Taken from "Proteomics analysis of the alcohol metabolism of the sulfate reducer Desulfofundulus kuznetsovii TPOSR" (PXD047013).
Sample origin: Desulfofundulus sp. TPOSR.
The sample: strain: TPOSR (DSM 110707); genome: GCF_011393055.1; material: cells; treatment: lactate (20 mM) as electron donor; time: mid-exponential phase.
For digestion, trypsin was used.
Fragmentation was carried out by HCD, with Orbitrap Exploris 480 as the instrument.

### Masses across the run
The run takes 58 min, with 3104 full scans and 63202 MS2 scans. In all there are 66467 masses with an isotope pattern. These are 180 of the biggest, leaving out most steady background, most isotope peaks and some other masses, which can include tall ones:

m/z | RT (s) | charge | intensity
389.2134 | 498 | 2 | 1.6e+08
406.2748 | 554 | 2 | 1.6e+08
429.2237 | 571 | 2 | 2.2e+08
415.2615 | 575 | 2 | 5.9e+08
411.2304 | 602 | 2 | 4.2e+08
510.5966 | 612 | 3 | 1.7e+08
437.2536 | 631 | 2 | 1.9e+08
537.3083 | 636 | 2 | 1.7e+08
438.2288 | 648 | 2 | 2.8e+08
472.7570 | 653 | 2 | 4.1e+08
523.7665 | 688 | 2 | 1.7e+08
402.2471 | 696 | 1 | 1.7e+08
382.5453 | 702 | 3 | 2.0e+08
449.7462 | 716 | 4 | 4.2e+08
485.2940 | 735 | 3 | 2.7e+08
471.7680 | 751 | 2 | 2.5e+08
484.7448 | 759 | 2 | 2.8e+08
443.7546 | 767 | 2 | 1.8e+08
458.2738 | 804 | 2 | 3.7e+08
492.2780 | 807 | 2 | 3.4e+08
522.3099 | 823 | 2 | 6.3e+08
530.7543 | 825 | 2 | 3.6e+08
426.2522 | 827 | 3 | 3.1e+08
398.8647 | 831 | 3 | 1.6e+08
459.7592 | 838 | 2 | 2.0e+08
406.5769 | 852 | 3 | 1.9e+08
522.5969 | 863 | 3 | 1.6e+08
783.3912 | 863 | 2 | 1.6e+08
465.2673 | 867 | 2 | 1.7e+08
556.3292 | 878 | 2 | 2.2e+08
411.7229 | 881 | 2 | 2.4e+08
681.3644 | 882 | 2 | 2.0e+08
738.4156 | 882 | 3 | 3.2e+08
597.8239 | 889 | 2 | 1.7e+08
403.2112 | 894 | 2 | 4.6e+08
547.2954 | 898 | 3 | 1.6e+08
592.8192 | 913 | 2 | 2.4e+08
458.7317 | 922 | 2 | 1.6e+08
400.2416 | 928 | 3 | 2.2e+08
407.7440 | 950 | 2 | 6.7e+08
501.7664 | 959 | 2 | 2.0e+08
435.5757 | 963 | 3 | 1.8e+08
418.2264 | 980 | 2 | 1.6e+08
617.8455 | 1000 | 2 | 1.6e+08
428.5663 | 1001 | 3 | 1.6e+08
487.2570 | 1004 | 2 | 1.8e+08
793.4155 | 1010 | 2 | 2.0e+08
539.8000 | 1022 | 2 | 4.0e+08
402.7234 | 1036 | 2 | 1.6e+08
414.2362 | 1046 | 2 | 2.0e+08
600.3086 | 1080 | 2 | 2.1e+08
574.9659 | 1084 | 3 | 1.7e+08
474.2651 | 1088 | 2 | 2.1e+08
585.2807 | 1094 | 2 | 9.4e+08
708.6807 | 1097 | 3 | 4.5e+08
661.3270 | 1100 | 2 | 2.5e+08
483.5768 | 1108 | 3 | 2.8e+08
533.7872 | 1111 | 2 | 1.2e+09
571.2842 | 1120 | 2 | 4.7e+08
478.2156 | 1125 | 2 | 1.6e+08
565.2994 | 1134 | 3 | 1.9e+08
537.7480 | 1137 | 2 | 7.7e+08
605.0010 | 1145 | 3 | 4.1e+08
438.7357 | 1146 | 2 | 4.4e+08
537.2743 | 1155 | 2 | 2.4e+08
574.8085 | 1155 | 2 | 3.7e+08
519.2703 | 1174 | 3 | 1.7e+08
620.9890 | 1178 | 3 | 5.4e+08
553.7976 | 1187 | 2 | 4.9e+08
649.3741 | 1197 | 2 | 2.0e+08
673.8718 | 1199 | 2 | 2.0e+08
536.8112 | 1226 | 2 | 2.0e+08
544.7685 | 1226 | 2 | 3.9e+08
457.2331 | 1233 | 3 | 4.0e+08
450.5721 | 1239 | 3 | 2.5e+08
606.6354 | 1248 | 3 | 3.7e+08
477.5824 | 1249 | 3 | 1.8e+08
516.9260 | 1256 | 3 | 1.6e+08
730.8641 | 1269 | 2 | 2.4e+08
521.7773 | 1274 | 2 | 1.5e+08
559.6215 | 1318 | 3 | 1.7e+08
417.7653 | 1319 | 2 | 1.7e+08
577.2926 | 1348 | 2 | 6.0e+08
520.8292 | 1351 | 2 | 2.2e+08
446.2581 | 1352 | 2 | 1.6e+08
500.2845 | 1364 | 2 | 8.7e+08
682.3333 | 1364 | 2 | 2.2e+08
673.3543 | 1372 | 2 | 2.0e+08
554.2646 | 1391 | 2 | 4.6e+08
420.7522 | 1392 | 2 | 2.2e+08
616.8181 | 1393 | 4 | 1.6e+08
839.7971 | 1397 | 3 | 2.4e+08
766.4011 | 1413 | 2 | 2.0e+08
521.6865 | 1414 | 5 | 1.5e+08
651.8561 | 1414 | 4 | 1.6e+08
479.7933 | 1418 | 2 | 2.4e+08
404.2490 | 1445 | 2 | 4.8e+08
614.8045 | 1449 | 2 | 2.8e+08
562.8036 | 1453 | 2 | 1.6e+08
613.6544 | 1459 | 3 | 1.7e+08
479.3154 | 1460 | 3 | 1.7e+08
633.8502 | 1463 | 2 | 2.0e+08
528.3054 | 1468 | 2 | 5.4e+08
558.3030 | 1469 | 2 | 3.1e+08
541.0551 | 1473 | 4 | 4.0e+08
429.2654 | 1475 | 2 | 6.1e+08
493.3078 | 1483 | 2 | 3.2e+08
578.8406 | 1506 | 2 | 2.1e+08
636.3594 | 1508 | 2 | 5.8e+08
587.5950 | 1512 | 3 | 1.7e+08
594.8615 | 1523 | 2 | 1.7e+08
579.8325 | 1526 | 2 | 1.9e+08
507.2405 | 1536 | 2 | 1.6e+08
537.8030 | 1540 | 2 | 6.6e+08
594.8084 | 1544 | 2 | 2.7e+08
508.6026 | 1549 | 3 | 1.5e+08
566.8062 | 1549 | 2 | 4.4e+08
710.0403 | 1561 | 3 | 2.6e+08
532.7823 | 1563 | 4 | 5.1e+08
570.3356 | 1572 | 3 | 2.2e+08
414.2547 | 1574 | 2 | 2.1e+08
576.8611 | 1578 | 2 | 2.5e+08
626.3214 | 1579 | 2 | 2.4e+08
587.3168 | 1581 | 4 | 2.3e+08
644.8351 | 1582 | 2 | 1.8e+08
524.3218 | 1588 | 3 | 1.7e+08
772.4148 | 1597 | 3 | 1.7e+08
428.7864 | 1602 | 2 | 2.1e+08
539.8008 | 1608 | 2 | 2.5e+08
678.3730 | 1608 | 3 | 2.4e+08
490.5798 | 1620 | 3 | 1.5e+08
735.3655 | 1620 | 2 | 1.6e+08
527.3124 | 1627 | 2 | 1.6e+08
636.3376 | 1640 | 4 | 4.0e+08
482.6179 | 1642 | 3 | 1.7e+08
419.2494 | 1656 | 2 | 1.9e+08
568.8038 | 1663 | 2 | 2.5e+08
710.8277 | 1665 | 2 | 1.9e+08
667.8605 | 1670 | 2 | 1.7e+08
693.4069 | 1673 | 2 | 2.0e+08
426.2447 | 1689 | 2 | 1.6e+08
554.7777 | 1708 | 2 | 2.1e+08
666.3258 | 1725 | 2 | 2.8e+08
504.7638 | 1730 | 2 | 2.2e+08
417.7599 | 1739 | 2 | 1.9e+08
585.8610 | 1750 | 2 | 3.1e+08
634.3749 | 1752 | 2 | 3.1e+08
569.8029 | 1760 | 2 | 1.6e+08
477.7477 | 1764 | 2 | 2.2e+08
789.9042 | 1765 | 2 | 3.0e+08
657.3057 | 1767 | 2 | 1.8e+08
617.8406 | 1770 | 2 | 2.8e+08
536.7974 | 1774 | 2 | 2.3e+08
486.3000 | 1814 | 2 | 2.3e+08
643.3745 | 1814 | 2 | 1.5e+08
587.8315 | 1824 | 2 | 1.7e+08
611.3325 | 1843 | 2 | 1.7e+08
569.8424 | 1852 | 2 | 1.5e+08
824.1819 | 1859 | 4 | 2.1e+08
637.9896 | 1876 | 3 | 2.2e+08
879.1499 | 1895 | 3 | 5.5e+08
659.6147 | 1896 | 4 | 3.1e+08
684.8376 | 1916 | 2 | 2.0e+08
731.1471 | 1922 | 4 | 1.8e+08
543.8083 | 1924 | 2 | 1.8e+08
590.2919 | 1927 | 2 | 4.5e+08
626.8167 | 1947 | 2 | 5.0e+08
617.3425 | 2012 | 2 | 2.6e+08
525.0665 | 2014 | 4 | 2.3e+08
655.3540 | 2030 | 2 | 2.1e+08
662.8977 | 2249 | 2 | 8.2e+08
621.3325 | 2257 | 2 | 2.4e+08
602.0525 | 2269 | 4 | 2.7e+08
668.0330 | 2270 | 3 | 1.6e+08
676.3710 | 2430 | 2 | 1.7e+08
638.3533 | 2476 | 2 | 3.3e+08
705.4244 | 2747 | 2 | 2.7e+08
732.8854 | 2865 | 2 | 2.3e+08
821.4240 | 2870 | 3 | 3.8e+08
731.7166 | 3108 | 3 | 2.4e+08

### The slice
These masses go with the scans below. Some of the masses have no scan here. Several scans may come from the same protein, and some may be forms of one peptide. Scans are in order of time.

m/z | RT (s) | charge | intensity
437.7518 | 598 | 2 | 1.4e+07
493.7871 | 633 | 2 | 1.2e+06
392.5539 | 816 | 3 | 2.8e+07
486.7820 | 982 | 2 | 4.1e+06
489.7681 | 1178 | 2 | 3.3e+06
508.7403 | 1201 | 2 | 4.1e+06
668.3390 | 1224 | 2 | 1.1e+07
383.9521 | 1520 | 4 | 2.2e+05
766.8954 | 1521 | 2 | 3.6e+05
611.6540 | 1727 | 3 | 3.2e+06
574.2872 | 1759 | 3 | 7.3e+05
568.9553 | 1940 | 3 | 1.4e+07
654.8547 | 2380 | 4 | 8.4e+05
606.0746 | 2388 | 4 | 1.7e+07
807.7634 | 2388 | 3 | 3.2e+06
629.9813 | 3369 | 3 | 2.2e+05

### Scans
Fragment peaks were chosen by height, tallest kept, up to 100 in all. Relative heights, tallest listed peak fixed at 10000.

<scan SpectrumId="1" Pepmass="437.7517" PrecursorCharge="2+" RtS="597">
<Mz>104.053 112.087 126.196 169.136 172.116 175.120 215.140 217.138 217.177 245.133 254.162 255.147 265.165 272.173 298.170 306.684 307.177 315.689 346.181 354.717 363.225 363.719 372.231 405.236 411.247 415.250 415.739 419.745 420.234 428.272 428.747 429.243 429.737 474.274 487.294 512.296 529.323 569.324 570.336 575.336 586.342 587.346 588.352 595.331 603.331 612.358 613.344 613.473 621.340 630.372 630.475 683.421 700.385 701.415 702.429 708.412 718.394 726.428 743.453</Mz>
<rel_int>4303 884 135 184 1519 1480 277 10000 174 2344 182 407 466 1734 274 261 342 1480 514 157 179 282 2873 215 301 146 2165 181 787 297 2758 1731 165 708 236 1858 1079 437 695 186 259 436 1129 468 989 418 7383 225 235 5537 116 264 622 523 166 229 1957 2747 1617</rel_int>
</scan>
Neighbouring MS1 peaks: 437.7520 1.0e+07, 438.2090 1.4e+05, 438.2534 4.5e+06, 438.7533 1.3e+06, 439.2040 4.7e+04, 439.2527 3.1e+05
Peptide call: MLTTRPR (99%)
Source protein: Histidine--tRNA ligase (hisS, A0A1M6IEE6, Desulfofundulus thermosubterraneus)
Labelled peaks:
ion	m/z
imm M	104.053
imm R-NH3	112.087
y1	175.120
int LT	215.140
a2	217.138
b2	245.133
y2-H2O	254.162
y2-NH3	255.147
y4++	265.165
y2	272.173
y5-H2O++	306.684
y5-NH3++	307.177
y5++	315.689
b3	346.181
y6-H2O++	363.225
y6-NH3++	363.719
y6++	372.231
y3-NH3	411.247
y3	428.272
precursor-H2O++	428.747
precursor-NH3++	429.243
y4-NH3	512.296
y4	529.323
a5	575.336
b5	603.331
y5-H2O	612.358
y5-NH3	613.344
y5	630.372
b6	700.385
y6-NH3	726.428
y6	743.453

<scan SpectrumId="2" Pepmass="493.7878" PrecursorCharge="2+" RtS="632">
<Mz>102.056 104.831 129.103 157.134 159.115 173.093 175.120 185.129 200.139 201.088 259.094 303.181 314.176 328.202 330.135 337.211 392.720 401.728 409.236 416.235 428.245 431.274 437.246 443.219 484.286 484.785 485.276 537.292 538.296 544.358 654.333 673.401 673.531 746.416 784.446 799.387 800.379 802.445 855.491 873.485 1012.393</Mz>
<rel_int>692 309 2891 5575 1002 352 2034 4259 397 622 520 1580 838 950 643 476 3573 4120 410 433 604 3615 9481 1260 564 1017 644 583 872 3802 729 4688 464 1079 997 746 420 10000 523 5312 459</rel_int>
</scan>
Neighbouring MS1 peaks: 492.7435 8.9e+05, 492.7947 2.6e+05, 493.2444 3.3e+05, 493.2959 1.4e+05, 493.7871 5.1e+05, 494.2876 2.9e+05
Peptide call: LAEEIKQR (99%)
Source protein: Histidine--tRNA ligase (hisS, A0A1M6IEE6, Desulfofundulus thermosubterraneus)
Labelled peaks:
ion	m/z
imm E	102.056
a2	157.134
int AE-CO	173.093
y1	175.120
b2	185.129
int AE	201.088
int EE	259.094
y2	303.181
b3	314.176
y5-H2O++	328.202
y6-H2O++	392.720
y6++	401.728
y7-H2O++	428.245
y3	431.274
y7++	437.246
b4	443.219
precursor-H2O++	484.785
precursor-NH3++	485.276
b5-H2O	538.296
y4	544.358
y5	673.401
y6-H2O	784.446
y6	802.445
y7	873.485

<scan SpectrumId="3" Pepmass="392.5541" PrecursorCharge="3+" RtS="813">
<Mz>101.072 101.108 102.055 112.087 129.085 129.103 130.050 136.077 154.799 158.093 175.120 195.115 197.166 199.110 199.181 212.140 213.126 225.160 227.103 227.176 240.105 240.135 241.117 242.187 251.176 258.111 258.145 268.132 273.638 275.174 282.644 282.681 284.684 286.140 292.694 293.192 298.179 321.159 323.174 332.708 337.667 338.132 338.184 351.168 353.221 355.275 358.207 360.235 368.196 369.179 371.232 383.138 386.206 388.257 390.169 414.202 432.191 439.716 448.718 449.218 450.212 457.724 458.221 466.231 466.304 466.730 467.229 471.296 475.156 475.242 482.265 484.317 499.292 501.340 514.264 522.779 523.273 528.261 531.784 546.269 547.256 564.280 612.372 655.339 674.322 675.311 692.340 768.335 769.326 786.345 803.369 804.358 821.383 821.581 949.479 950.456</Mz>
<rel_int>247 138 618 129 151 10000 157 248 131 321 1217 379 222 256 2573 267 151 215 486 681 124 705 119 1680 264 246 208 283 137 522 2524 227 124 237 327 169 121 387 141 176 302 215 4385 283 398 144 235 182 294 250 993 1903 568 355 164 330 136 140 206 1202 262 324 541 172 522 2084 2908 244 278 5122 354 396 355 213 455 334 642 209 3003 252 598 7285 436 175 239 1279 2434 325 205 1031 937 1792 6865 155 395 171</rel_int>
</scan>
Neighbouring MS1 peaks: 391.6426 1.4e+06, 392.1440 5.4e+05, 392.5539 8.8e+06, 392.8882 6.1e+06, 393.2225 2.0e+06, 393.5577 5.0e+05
Peptide call: unidentified

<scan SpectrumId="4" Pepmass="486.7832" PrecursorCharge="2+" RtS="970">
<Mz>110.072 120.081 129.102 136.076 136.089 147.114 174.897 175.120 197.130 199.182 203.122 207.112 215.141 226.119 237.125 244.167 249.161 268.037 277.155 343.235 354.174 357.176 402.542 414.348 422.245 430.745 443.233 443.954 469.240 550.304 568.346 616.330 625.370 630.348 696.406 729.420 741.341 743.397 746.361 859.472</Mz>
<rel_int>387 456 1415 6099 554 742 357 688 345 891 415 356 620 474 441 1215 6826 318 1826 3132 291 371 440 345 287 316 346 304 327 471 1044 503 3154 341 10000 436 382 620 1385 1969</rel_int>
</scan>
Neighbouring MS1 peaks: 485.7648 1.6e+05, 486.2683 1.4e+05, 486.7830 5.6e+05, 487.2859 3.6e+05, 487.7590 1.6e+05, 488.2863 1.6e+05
Peptide call: LYAGPQPVK (99%)
Source protein: Histidine--tRNA ligase (hisS, A0A1M6IEE6, Desulfofundulus thermosubterraneus)
Labelled peaks:
ion	m/z
y1-H2O	129.102
imm Y	136.076
y1	147.114
int PV	197.130
int PQ	226.119
a2	249.161
b2	277.155
y3	343.235
y5	568.346
y6	625.370
y7	696.406
y8	859.472

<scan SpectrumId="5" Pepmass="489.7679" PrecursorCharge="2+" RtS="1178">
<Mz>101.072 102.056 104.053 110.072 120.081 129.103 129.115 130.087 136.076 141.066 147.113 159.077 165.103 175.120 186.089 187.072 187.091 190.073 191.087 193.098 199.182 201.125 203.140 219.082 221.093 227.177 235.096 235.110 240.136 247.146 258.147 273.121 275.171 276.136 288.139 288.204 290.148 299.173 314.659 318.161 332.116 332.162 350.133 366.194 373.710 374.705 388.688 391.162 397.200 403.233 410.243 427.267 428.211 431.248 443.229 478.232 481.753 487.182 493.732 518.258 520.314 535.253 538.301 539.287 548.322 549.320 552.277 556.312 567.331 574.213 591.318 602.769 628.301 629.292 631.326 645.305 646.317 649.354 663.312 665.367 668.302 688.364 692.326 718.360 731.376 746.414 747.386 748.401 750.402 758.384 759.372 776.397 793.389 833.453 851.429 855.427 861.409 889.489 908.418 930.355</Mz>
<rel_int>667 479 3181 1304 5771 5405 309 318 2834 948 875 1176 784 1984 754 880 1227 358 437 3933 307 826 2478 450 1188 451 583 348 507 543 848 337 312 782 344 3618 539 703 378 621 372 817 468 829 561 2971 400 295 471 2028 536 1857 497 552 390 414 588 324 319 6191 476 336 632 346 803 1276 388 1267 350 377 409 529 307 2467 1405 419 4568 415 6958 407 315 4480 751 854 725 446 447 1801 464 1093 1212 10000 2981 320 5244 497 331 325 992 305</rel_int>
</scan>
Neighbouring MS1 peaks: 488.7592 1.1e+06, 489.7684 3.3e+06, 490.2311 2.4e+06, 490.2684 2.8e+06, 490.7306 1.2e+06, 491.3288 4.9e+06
Peptide call: GYEKGQLLA (99%)
Source protein: 4Fe-4S dicluster domain-containing protein (SAMN02745219_00994, A0A1M6DTC6, Desulfofundulus thermosubterraneus)
Labelled peaks:
ion	m/z
imm Q	101.072
imm E	102.056
imm Y	136.076
a2	193.098
y2	203.140
b2	221.093
int GQL	299.173
b6++	332.162
b3	350.133
int KGQL	427.267
int EKGQ	443.229
b4	478.232
b5	535.253
b6-H2O	645.305
b6	663.312
a7	748.401
b7-H2O	758.384
b7-NH3	759.372
b7	776.397
b8	889.489

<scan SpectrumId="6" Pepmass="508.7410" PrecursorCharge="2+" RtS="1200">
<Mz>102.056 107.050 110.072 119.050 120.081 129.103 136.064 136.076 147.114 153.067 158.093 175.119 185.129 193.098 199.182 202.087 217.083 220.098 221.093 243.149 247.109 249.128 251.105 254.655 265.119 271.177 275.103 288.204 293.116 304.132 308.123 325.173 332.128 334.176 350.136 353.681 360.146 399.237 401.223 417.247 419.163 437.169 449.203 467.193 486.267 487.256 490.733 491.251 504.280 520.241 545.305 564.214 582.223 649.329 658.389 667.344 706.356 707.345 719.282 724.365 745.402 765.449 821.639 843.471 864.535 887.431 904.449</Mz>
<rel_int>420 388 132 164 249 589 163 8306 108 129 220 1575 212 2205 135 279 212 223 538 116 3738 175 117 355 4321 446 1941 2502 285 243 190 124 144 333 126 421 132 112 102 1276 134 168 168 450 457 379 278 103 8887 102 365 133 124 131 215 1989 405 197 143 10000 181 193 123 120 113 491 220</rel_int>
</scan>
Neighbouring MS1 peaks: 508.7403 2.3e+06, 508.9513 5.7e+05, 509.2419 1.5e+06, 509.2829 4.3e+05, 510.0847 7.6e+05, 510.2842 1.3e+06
Peptide call: EYGYSEIR (99%)
Source protein: Histidine--tRNA ligase (hisS, A0A1M6IEE6, Desulfofundulus thermosubterraneus)
Labelled peaks:
ion	m/z
a1	102.056
imm Y	136.076
y1-NH3	158.093
y1	175.119
int YG-CO	193.098
int SE	217.083
int YG	221.093
int YS	251.105
a2	265.119
y2-NH3	271.177
b2-H2O	275.103
y2	288.204
b2	293.116
int GYS	308.123
y5-H2O++	325.173
b3-H2O	332.128
y5++	334.176
b3	350.136
y6-H2O++	353.681
y3-H2O	399.237
y3	417.247
int GYSE	437.169
y4-H2O	486.267
y4-NH3	487.256
y4	504.280
b5-H2O	582.223
y5-H2O	649.329
y5	667.344
y6-H2O	706.356
y6-NH3	707.345
y6	724.365
y7	887.431

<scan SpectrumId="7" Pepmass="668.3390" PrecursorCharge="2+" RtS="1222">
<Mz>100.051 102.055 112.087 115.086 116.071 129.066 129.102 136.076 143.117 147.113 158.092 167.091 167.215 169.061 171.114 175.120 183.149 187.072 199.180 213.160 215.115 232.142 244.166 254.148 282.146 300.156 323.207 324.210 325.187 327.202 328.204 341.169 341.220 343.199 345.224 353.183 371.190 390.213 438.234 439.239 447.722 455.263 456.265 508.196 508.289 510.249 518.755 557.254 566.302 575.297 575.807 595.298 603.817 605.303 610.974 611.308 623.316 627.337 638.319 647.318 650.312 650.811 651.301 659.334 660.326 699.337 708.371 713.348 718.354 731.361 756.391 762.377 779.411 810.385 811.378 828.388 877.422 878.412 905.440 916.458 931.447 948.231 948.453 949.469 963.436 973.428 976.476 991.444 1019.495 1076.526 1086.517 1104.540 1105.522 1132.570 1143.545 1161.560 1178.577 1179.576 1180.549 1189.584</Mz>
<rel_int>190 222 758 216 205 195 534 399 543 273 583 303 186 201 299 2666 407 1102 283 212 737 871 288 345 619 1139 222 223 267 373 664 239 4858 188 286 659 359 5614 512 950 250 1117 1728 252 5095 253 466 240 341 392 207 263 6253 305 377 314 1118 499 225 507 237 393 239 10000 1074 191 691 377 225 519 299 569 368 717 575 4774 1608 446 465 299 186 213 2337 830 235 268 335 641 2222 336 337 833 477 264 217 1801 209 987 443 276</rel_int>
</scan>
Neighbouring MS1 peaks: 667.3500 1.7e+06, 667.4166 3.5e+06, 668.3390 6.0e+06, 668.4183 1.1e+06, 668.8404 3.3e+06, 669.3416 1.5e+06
Peptide call: EGLAADRDYLGR (99%)
Source protein: Histidine--tRNA ligase (hisS, A0A1M6IEE6, Desulfofundulus thermosubterraneus)
Labelled peaks:
ion	m/z
a1	102.055
imm R-NH3	112.087
imm Y	136.076
int GL-CO	143.117
y1-NH3	158.092
b2-H2O	169.061
int GL	171.114
y1	175.120
b2	187.072
y2-NH3	215.115
y2	232.142
b3-H2O	282.146
b3	300.156
y3-NH3	328.204
a4	343.199
y3	345.224
b4-H2O	353.183
b4	371.190
y6++	390.213
y7++	447.722
y4	508.289
y9-NH3++	510.249
y9++	518.755
b6	557.254
y10-H2O++	566.302
y10++	575.297
y11-NH3++	595.298
y11++	603.817
y5-H2O	605.303
y5	623.316
precursor-H2O++	659.334
b7	713.348
y6-NH3	762.377
y6	779.411
b8-H2O	810.385
b8	828.388
y7-NH3	877.422
y8-NH3	948.453
b9-H2O	973.428
b9	991.444
y9-NH3	1019.495
b10-H2O	1086.517
b10	1104.540
y10-NH3	1132.570
b11-H2O	1143.545
b11	1161.560
y11-NH3	1189.584

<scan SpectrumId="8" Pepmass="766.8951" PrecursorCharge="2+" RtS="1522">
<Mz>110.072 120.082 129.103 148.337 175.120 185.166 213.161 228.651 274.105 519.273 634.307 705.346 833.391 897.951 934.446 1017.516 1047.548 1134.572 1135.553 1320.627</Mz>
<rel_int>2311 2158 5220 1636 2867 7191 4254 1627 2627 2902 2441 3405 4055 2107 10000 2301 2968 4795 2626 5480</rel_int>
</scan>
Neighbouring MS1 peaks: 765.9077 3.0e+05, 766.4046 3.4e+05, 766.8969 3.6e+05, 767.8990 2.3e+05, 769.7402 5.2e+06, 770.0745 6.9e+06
Peptide call: LVGESITQAN[Deamidated]AAAMR (98%)
Source protein: 4Fe-4S dicluster domain-containing protein (SAMN02745219_00994, A0A1M6DTC6, Desulfofundulus thermosubterraneus)
Labelled peaks:
ion	m/z
y1	175.120
a2	185.166
b2	213.161
int GES	274.105
y5	519.273
y8	833.391
y9	934.446
y11	1134.572
y13	1320.627

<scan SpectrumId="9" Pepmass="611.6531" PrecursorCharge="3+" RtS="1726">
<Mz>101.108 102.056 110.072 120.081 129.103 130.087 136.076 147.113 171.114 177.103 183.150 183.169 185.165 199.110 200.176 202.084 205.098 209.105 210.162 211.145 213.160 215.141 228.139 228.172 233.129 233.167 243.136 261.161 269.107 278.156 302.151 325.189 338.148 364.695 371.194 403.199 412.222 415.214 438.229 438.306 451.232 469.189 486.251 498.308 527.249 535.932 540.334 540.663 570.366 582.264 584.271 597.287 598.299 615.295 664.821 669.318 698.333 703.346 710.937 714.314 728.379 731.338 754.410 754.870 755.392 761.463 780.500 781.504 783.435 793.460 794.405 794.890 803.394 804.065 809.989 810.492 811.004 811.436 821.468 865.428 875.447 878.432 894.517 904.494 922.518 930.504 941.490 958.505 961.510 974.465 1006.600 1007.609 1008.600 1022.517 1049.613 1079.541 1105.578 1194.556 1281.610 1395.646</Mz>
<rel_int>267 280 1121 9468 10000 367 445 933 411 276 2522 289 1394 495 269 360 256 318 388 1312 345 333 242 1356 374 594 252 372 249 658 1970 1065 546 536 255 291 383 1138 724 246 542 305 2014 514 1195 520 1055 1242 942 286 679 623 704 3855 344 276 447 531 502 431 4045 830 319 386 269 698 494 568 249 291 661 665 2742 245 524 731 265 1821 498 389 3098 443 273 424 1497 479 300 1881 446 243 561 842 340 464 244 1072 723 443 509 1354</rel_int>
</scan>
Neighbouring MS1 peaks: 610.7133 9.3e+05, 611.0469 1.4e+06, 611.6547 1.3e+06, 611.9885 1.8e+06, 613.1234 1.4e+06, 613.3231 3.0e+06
Peptide call: KVPLNSDGFFLEAHMK (99%)
Source protein: 4Fe-4S dicluster domain-containing protein (SAMN02745219_00994, A0A1M6DTC6, Desulfofundulus thermosubterraneus)
Labelled peaks:
ion	m/z
a1	101.108
imm E	102.056
imm H	110.072
imm F	120.081
y1-H2O	129.103
y1-NH3	130.087
y1	147.113
int GF-CO	177.103
a2	200.176
int NS	202.084
int GF	205.098
int AH	209.105
b2-H2O	210.162
b2-NH3	211.145
int LE-CO	215.141
b2	228.172
int FL-CO	233.167
int LE	243.136
int FL	261.161
int HM	269.107
y2	278.156
int PLN	325.189
int EAH	338.148
y6++	364.695
int PLNS	412.222
y3	415.214
y7++	438.229
b4	438.306
int LEAH	451.232
int EAHM	469.189
y4	486.251
int PLNSD	527.249
y14+++	535.932
int PLNSDG	584.271
y5-H2O	597.287
y5	615.295
y12++	698.333
y6	728.379
b7	754.410
y13++	754.870
a8	783.435
b8-NH3	794.405
y14-NH3++	794.890
y14++	803.394
b8	811.436
y7	875.447
a9	930.504
b9-NH3	941.490
b9	958.505
y8	1022.517
y9	1079.541
b10	1105.578
y10	1194.556
y11	1281.610
y12	1395.646

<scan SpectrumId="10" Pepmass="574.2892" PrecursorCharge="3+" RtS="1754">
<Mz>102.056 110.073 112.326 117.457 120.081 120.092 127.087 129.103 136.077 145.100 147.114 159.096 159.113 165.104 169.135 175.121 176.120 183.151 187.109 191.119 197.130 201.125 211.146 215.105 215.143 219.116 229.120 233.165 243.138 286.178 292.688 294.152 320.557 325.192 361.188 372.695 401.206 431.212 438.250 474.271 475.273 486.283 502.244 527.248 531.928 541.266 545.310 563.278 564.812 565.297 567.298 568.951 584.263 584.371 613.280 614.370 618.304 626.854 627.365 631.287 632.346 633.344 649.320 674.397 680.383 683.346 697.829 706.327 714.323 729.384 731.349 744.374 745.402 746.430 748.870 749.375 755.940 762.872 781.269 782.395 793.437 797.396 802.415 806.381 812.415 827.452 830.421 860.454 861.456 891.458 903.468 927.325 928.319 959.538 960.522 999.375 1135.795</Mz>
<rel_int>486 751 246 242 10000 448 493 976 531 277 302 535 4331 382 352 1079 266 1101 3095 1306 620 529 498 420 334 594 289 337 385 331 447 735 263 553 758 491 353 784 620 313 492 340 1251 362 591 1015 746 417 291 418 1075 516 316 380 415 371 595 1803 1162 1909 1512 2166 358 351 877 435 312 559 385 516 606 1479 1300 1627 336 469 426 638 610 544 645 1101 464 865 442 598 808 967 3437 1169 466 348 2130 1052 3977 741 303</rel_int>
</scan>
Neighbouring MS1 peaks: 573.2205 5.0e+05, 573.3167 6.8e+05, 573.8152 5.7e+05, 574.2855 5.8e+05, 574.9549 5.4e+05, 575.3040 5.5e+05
Peptide call: VPLNSDGFFLEAHM[Oxidation]K (99%)
Source protein: 4Fe-4S dicluster domain-containing protein (SAMN02745219_00994, A0A1M6DTC6, Desulfofundulus thermosubterraneus)
Labelled peaks:
ion	m/z
imm E	102.056
imm H	110.073
imm F	120.081
y1-H2O	129.103
y1	147.114
a2	169.135
b2	197.130
y2	294.152
int PLN	325.192
y6++	372.695
y3	431.212
y4-CH4SO	438.250
y4	502.244
int PLNSD	527.248
y14+++	541.266
y5-CH4SO	567.298
y5-H2O	613.280
y5	631.287
y6-CH4SO	680.383
b7	683.346
y12++	706.327
y6	744.374
y13++	762.872
a8	802.415
b8-H2O	812.415
y7-CH4SO	827.452
b8	830.421
y7	891.458

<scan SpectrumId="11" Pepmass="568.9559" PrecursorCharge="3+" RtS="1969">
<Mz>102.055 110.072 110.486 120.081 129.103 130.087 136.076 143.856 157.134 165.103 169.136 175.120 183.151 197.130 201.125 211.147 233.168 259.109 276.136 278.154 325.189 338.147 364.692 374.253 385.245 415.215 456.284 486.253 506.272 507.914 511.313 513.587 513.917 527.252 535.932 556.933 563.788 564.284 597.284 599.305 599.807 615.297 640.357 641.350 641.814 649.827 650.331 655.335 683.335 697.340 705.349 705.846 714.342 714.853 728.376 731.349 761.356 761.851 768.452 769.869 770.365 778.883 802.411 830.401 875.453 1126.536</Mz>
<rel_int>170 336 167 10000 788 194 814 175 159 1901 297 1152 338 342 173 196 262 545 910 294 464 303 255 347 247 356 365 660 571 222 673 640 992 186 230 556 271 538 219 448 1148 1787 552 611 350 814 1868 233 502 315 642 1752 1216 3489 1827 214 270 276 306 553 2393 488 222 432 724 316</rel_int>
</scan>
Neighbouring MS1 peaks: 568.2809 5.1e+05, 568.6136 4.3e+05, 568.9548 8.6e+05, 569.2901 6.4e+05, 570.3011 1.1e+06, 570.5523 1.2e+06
Compared with scan 10, this peptide measures about 16.00 Da lighter. Recurring here: scan 10's b2, b7 and b8. Shifted by that mass: that scan's y2 to 278.154, y3 to 415.215, y4 to 486.253, y5 to 615.297, y6 to 728.376.
Peptide call: VPLNSDGFFLEAHMK (99%)
Source protein: 4Fe-4S dicluster domain-containing protein (SAMN02745219_00994, A0A1M6DTC6, Desulfofundulus thermosubterraneus)
Labelled peaks:
ion	m/z
imm E	102.055
imm H	110.072
imm F	120.081
y1-H2O	129.103
y1-NH3	130.087
a2	169.136
b2	197.130
y2	278.154
int PLN	325.189
int EAH	338.147
y6++	364.692
y3	415.215
y4	486.253
y14+++	535.932
y5-H2O	597.284
y5	615.297
b7	683.335
b13-H2O++	705.349
b13-NH3++	705.846
b13++	714.342
y6	728.376
a8	802.411
b8	830.401
y7	875.453

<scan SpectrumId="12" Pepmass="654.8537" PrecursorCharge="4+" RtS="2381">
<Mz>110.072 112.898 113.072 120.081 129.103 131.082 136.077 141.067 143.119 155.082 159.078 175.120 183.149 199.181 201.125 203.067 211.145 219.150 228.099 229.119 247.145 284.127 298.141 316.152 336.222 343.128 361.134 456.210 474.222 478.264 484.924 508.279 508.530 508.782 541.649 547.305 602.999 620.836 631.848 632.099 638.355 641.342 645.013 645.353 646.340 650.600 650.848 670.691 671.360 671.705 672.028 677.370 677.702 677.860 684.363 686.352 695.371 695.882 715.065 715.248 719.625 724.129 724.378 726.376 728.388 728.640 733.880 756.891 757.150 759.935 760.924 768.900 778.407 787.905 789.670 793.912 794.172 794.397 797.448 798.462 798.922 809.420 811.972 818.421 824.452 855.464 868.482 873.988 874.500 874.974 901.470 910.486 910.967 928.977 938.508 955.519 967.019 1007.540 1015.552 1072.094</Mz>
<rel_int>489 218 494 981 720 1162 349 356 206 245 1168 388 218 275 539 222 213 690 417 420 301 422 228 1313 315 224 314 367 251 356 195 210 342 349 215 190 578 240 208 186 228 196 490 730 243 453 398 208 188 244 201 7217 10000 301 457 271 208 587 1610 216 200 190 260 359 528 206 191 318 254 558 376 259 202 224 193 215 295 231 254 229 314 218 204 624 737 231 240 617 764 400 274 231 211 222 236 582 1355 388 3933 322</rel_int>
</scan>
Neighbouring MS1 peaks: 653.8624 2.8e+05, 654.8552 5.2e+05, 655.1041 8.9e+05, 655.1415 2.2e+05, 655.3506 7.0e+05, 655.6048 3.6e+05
Peptide call: GTSDILPGEVEKWQYLEQVIRR (99%)
Source protein: Histidine--tRNA ligase (hisS, A0A1M6IEE6, Desulfofundulus thermosubterraneus)
Labelled peaks:
ion	m/z
a2	131.082
imm Y	136.077
b2-H2O	141.067
int PG	155.082
b2	159.078
y1	175.120
int LP-CO	183.149
int DI-CO	201.125
int SD	203.067
int LP	211.145
b3-H2O	228.099
int DI	229.119
int PGE	284.127
int SDI-H2O	298.141
int SDI	316.152
y5++	336.222
b4-H2O	343.128
b4	361.134
b5-H2O	456.210
b5	474.222
y15+++	645.013
y15+++ isotope	645.353
precursor-NH3++++	650.600
precursor-NH3++++ isotope	650.848
y16+++	677.370
y16+++ isotope	677.702
b7	684.363
y10++	695.882
y17+++	715.065
y11++	759.935
y12++	824.452
y13++	873.988
y14++	938.508
y15++	967.019
y16++	1015.552
y17++	1072.094

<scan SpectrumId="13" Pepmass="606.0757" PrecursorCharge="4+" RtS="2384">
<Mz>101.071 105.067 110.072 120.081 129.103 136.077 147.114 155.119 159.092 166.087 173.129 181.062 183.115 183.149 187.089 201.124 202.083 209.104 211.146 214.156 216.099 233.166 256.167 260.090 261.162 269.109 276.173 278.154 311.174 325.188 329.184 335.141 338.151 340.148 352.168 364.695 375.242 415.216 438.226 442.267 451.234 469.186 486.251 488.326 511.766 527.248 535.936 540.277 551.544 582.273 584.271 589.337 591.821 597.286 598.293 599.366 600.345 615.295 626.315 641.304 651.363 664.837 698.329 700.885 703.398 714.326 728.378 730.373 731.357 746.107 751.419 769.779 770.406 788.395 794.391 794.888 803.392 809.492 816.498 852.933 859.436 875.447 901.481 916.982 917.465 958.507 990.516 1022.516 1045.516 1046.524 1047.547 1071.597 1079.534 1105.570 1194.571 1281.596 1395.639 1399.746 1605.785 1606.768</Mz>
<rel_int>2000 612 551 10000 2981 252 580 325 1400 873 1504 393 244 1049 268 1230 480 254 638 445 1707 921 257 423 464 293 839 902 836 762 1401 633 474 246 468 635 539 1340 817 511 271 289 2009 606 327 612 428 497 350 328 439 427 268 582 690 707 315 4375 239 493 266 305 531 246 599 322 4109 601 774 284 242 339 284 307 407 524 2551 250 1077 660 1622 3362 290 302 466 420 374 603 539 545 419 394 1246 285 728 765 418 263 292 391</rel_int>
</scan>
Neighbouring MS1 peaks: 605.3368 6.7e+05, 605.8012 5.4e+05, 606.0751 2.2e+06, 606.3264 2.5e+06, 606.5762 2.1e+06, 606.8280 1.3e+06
Against scan 9, the neutral mass is about 588.34 Da heavier. Recurring here: scan 9's y8, y9, y10, y11, y12, y12++, y14++ and y14+++. Shifted by that mass: that scan's b2 to 816.498 (b7 here), b8 to 1399.746 (b13 here).
Peptide call: LSQLFKVPLNSDGFFLEAHMK (99%)
Source protein: 4Fe-4S dicluster domain-containing protein (SAMN02745219_00994, A0A1M6DTC6, Desulfofundulus thermosubterraneus)
Labelled peaks:
ion	m/z
imm Q	101.071
imm H	110.072
imm F	120.081
y1-H2O	129.103
y1	147.114
a2	173.129
b2-H2O	183.115
int PL-CO	183.149
b2	201.124
int NS	202.083
int AH	209.104
int PL	211.146
int SQ	216.099
int LF-CO	233.166
int SDG	260.090
int LF	261.162
int HM	269.109
int FK	276.173
y2	278.154
b3-H2O	311.174
int PLN	325.188
b3	329.184
int AHM	340.148
int GFF	352.168
y6++	364.695
int FKV	375.242
y3	415.216
y7++	438.226
b4	442.267
int LEAH	451.234
int EAHM	469.186
y4	486.251
int LFKV	488.326
y8++	511.766
int PLNSD	527.248
y14+++	535.936
y9++	540.277
int PLNSDG	584.271
b5	589.337
y5-H2O	597.286
y5	615.295
y11++	641.304
y12++	698.329
y6	728.378
y14-H2O++	794.391
y14-NH3++	794.888
y14++	803.392
b7	816.498
y15++	852.933
y7	875.447
y16++	916.982
y17++	990.516
y8	1022.516
y9	1079.534
y10	1194.571
y11	1281.596
y12	1395.639
b13	1399.746
y14	1605.785

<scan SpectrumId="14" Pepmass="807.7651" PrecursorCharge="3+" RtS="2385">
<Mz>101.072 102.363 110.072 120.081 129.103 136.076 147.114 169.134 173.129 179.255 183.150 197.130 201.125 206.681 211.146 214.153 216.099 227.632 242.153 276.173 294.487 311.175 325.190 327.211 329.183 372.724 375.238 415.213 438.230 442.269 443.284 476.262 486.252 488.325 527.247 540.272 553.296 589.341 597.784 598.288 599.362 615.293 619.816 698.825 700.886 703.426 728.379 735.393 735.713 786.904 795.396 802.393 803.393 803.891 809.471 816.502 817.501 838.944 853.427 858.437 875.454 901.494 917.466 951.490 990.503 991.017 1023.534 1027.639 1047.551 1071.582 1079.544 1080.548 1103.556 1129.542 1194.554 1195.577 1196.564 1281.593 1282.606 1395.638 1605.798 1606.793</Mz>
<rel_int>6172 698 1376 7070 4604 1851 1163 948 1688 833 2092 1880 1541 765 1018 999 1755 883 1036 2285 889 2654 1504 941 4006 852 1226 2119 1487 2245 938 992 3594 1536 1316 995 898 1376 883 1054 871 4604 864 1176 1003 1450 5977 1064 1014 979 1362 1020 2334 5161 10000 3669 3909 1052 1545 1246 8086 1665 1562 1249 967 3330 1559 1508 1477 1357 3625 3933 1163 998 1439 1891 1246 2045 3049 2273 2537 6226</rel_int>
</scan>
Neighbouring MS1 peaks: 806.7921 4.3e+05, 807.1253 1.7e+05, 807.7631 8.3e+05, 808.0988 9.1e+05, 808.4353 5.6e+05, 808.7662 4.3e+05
Same neutral mass as scan 13, at another charge and at about the same time. Shared peaks include that scan's y9, y9++, y10, y11, y12, y14, y14++ and y17++.
Peptide call: LSQLFKVPLNSDGFFLEAHMK (99%)
Source protein: 4Fe-4S dicluster domain-containing protein (SAMN02745219_00994, A0A1M6DTC6, Desulfofundulus thermosubterraneus)
Labelled peaks:
ion	m/z
imm Q	101.072
imm H	110.072
imm F	120.081
y1-H2O	129.103
y1	147.114
int VP-CO	169.134
a2	173.129
int PL-CO	183.150
int VP	197.130
b2	201.125
int PL	211.146
int SQ	216.099
int QL	242.153
int FK	276.173
b3-H2O	311.175
int PLN	325.190
b3	329.183
int FKV	375.238
y3	415.213
y7++	438.230
b4	442.269
y4	486.252
int LFKV	488.325
int PLNSD	527.247
y9++	540.272
b5	589.341
y10++	597.784
y10++ isotope	598.288
y5	615.293
y6	728.379
y14++	803.393
b7	816.502
b15-NH3++	838.944
y7	875.454
y17++	990.503
y9	1079.544
y9 isotope	1080.548
y10	1194.554
y11	1281.593
y11 isotope	1282.606
y12	1395.638
y14	1605.798

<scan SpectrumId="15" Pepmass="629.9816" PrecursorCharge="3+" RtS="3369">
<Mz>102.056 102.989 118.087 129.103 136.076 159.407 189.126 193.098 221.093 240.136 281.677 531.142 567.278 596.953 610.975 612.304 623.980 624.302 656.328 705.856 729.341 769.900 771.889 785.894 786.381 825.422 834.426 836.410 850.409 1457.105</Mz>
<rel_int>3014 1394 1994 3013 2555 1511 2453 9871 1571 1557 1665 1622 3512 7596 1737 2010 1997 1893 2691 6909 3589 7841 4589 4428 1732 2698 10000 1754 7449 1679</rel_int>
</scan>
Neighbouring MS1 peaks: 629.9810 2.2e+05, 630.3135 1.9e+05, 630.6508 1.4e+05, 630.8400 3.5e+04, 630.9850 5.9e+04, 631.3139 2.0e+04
Peptide call: no reliable match

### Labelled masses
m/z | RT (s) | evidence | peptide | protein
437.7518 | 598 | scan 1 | MLTTRPR | hisS
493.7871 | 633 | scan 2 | LAEEIKQR | hisS
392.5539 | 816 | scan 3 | unknown | -
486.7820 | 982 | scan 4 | LYAGPQPVK | hisS
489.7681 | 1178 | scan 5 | GYEKGQLLA | 4Fe-4S dicluster domain-containing protein (A0A1M6DTC6)
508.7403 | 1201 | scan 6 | EYGYSEIR | hisS
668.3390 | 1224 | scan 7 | EGLAADRDYLGR | hisS
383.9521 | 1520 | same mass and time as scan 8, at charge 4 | LVGESITQAN[Deamidated]AAAMR | 4Fe-4S dicluster domain-containing protein (A0A1M6DTC6)
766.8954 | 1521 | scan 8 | LVGESITQAN[Deamidated]AAAMR | 4Fe-4S dicluster domain-containing protein (A0A1M6DTC6)
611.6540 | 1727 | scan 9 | KVPLNSDGFFLEAHMK | 4Fe-4S dicluster domain-containing protein (A0A1M6DTC6)
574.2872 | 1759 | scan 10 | VPLNSDGFFLEAHM[Oxidation]K | 4Fe-4S dicluster domain-containing protein (A0A1M6DTC6)
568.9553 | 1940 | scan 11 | VPLNSDGFFLEAHMK | 4Fe-4S dicluster domain-containing protein (A0A1M6DTC6)
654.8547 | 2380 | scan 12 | GTSDILPGEVEKWQYLEQVIRR | hisS
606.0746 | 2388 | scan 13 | LSQLFKVPLNSDGFFLEAHMK | 4Fe-4S dicluster domain-containing protein (A0A1M6DTC6)
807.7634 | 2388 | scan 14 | LSQLFKVPLNSDGFFLEAHMK | 4Fe-4S dicluster domain-containing protein (A0A1M6DTC6)
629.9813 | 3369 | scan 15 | unknown | -

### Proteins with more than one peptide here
- Scans 1, 2, 4, 6, 7 and 12: 6 peptides of Histidine--tRNA ligase (hisS, A0A1M6IEE6, Desulfofundulus thermosubterraneus). These scans cover residues 1-29, 33-40, 95-103, 352-363 and 411-418 of its 424 residues.
- Scans 5, 8, 9, 10, 11, 13 and 14: 5 peptides of 4Fe-4S dicluster domain-containing protein (SAMN02745219_00994, A0A1M6DTC6, Desulfofundulus thermosubterraneus). These scans cover residues 31-51, 73-87 and 161-169 of its 178 residues.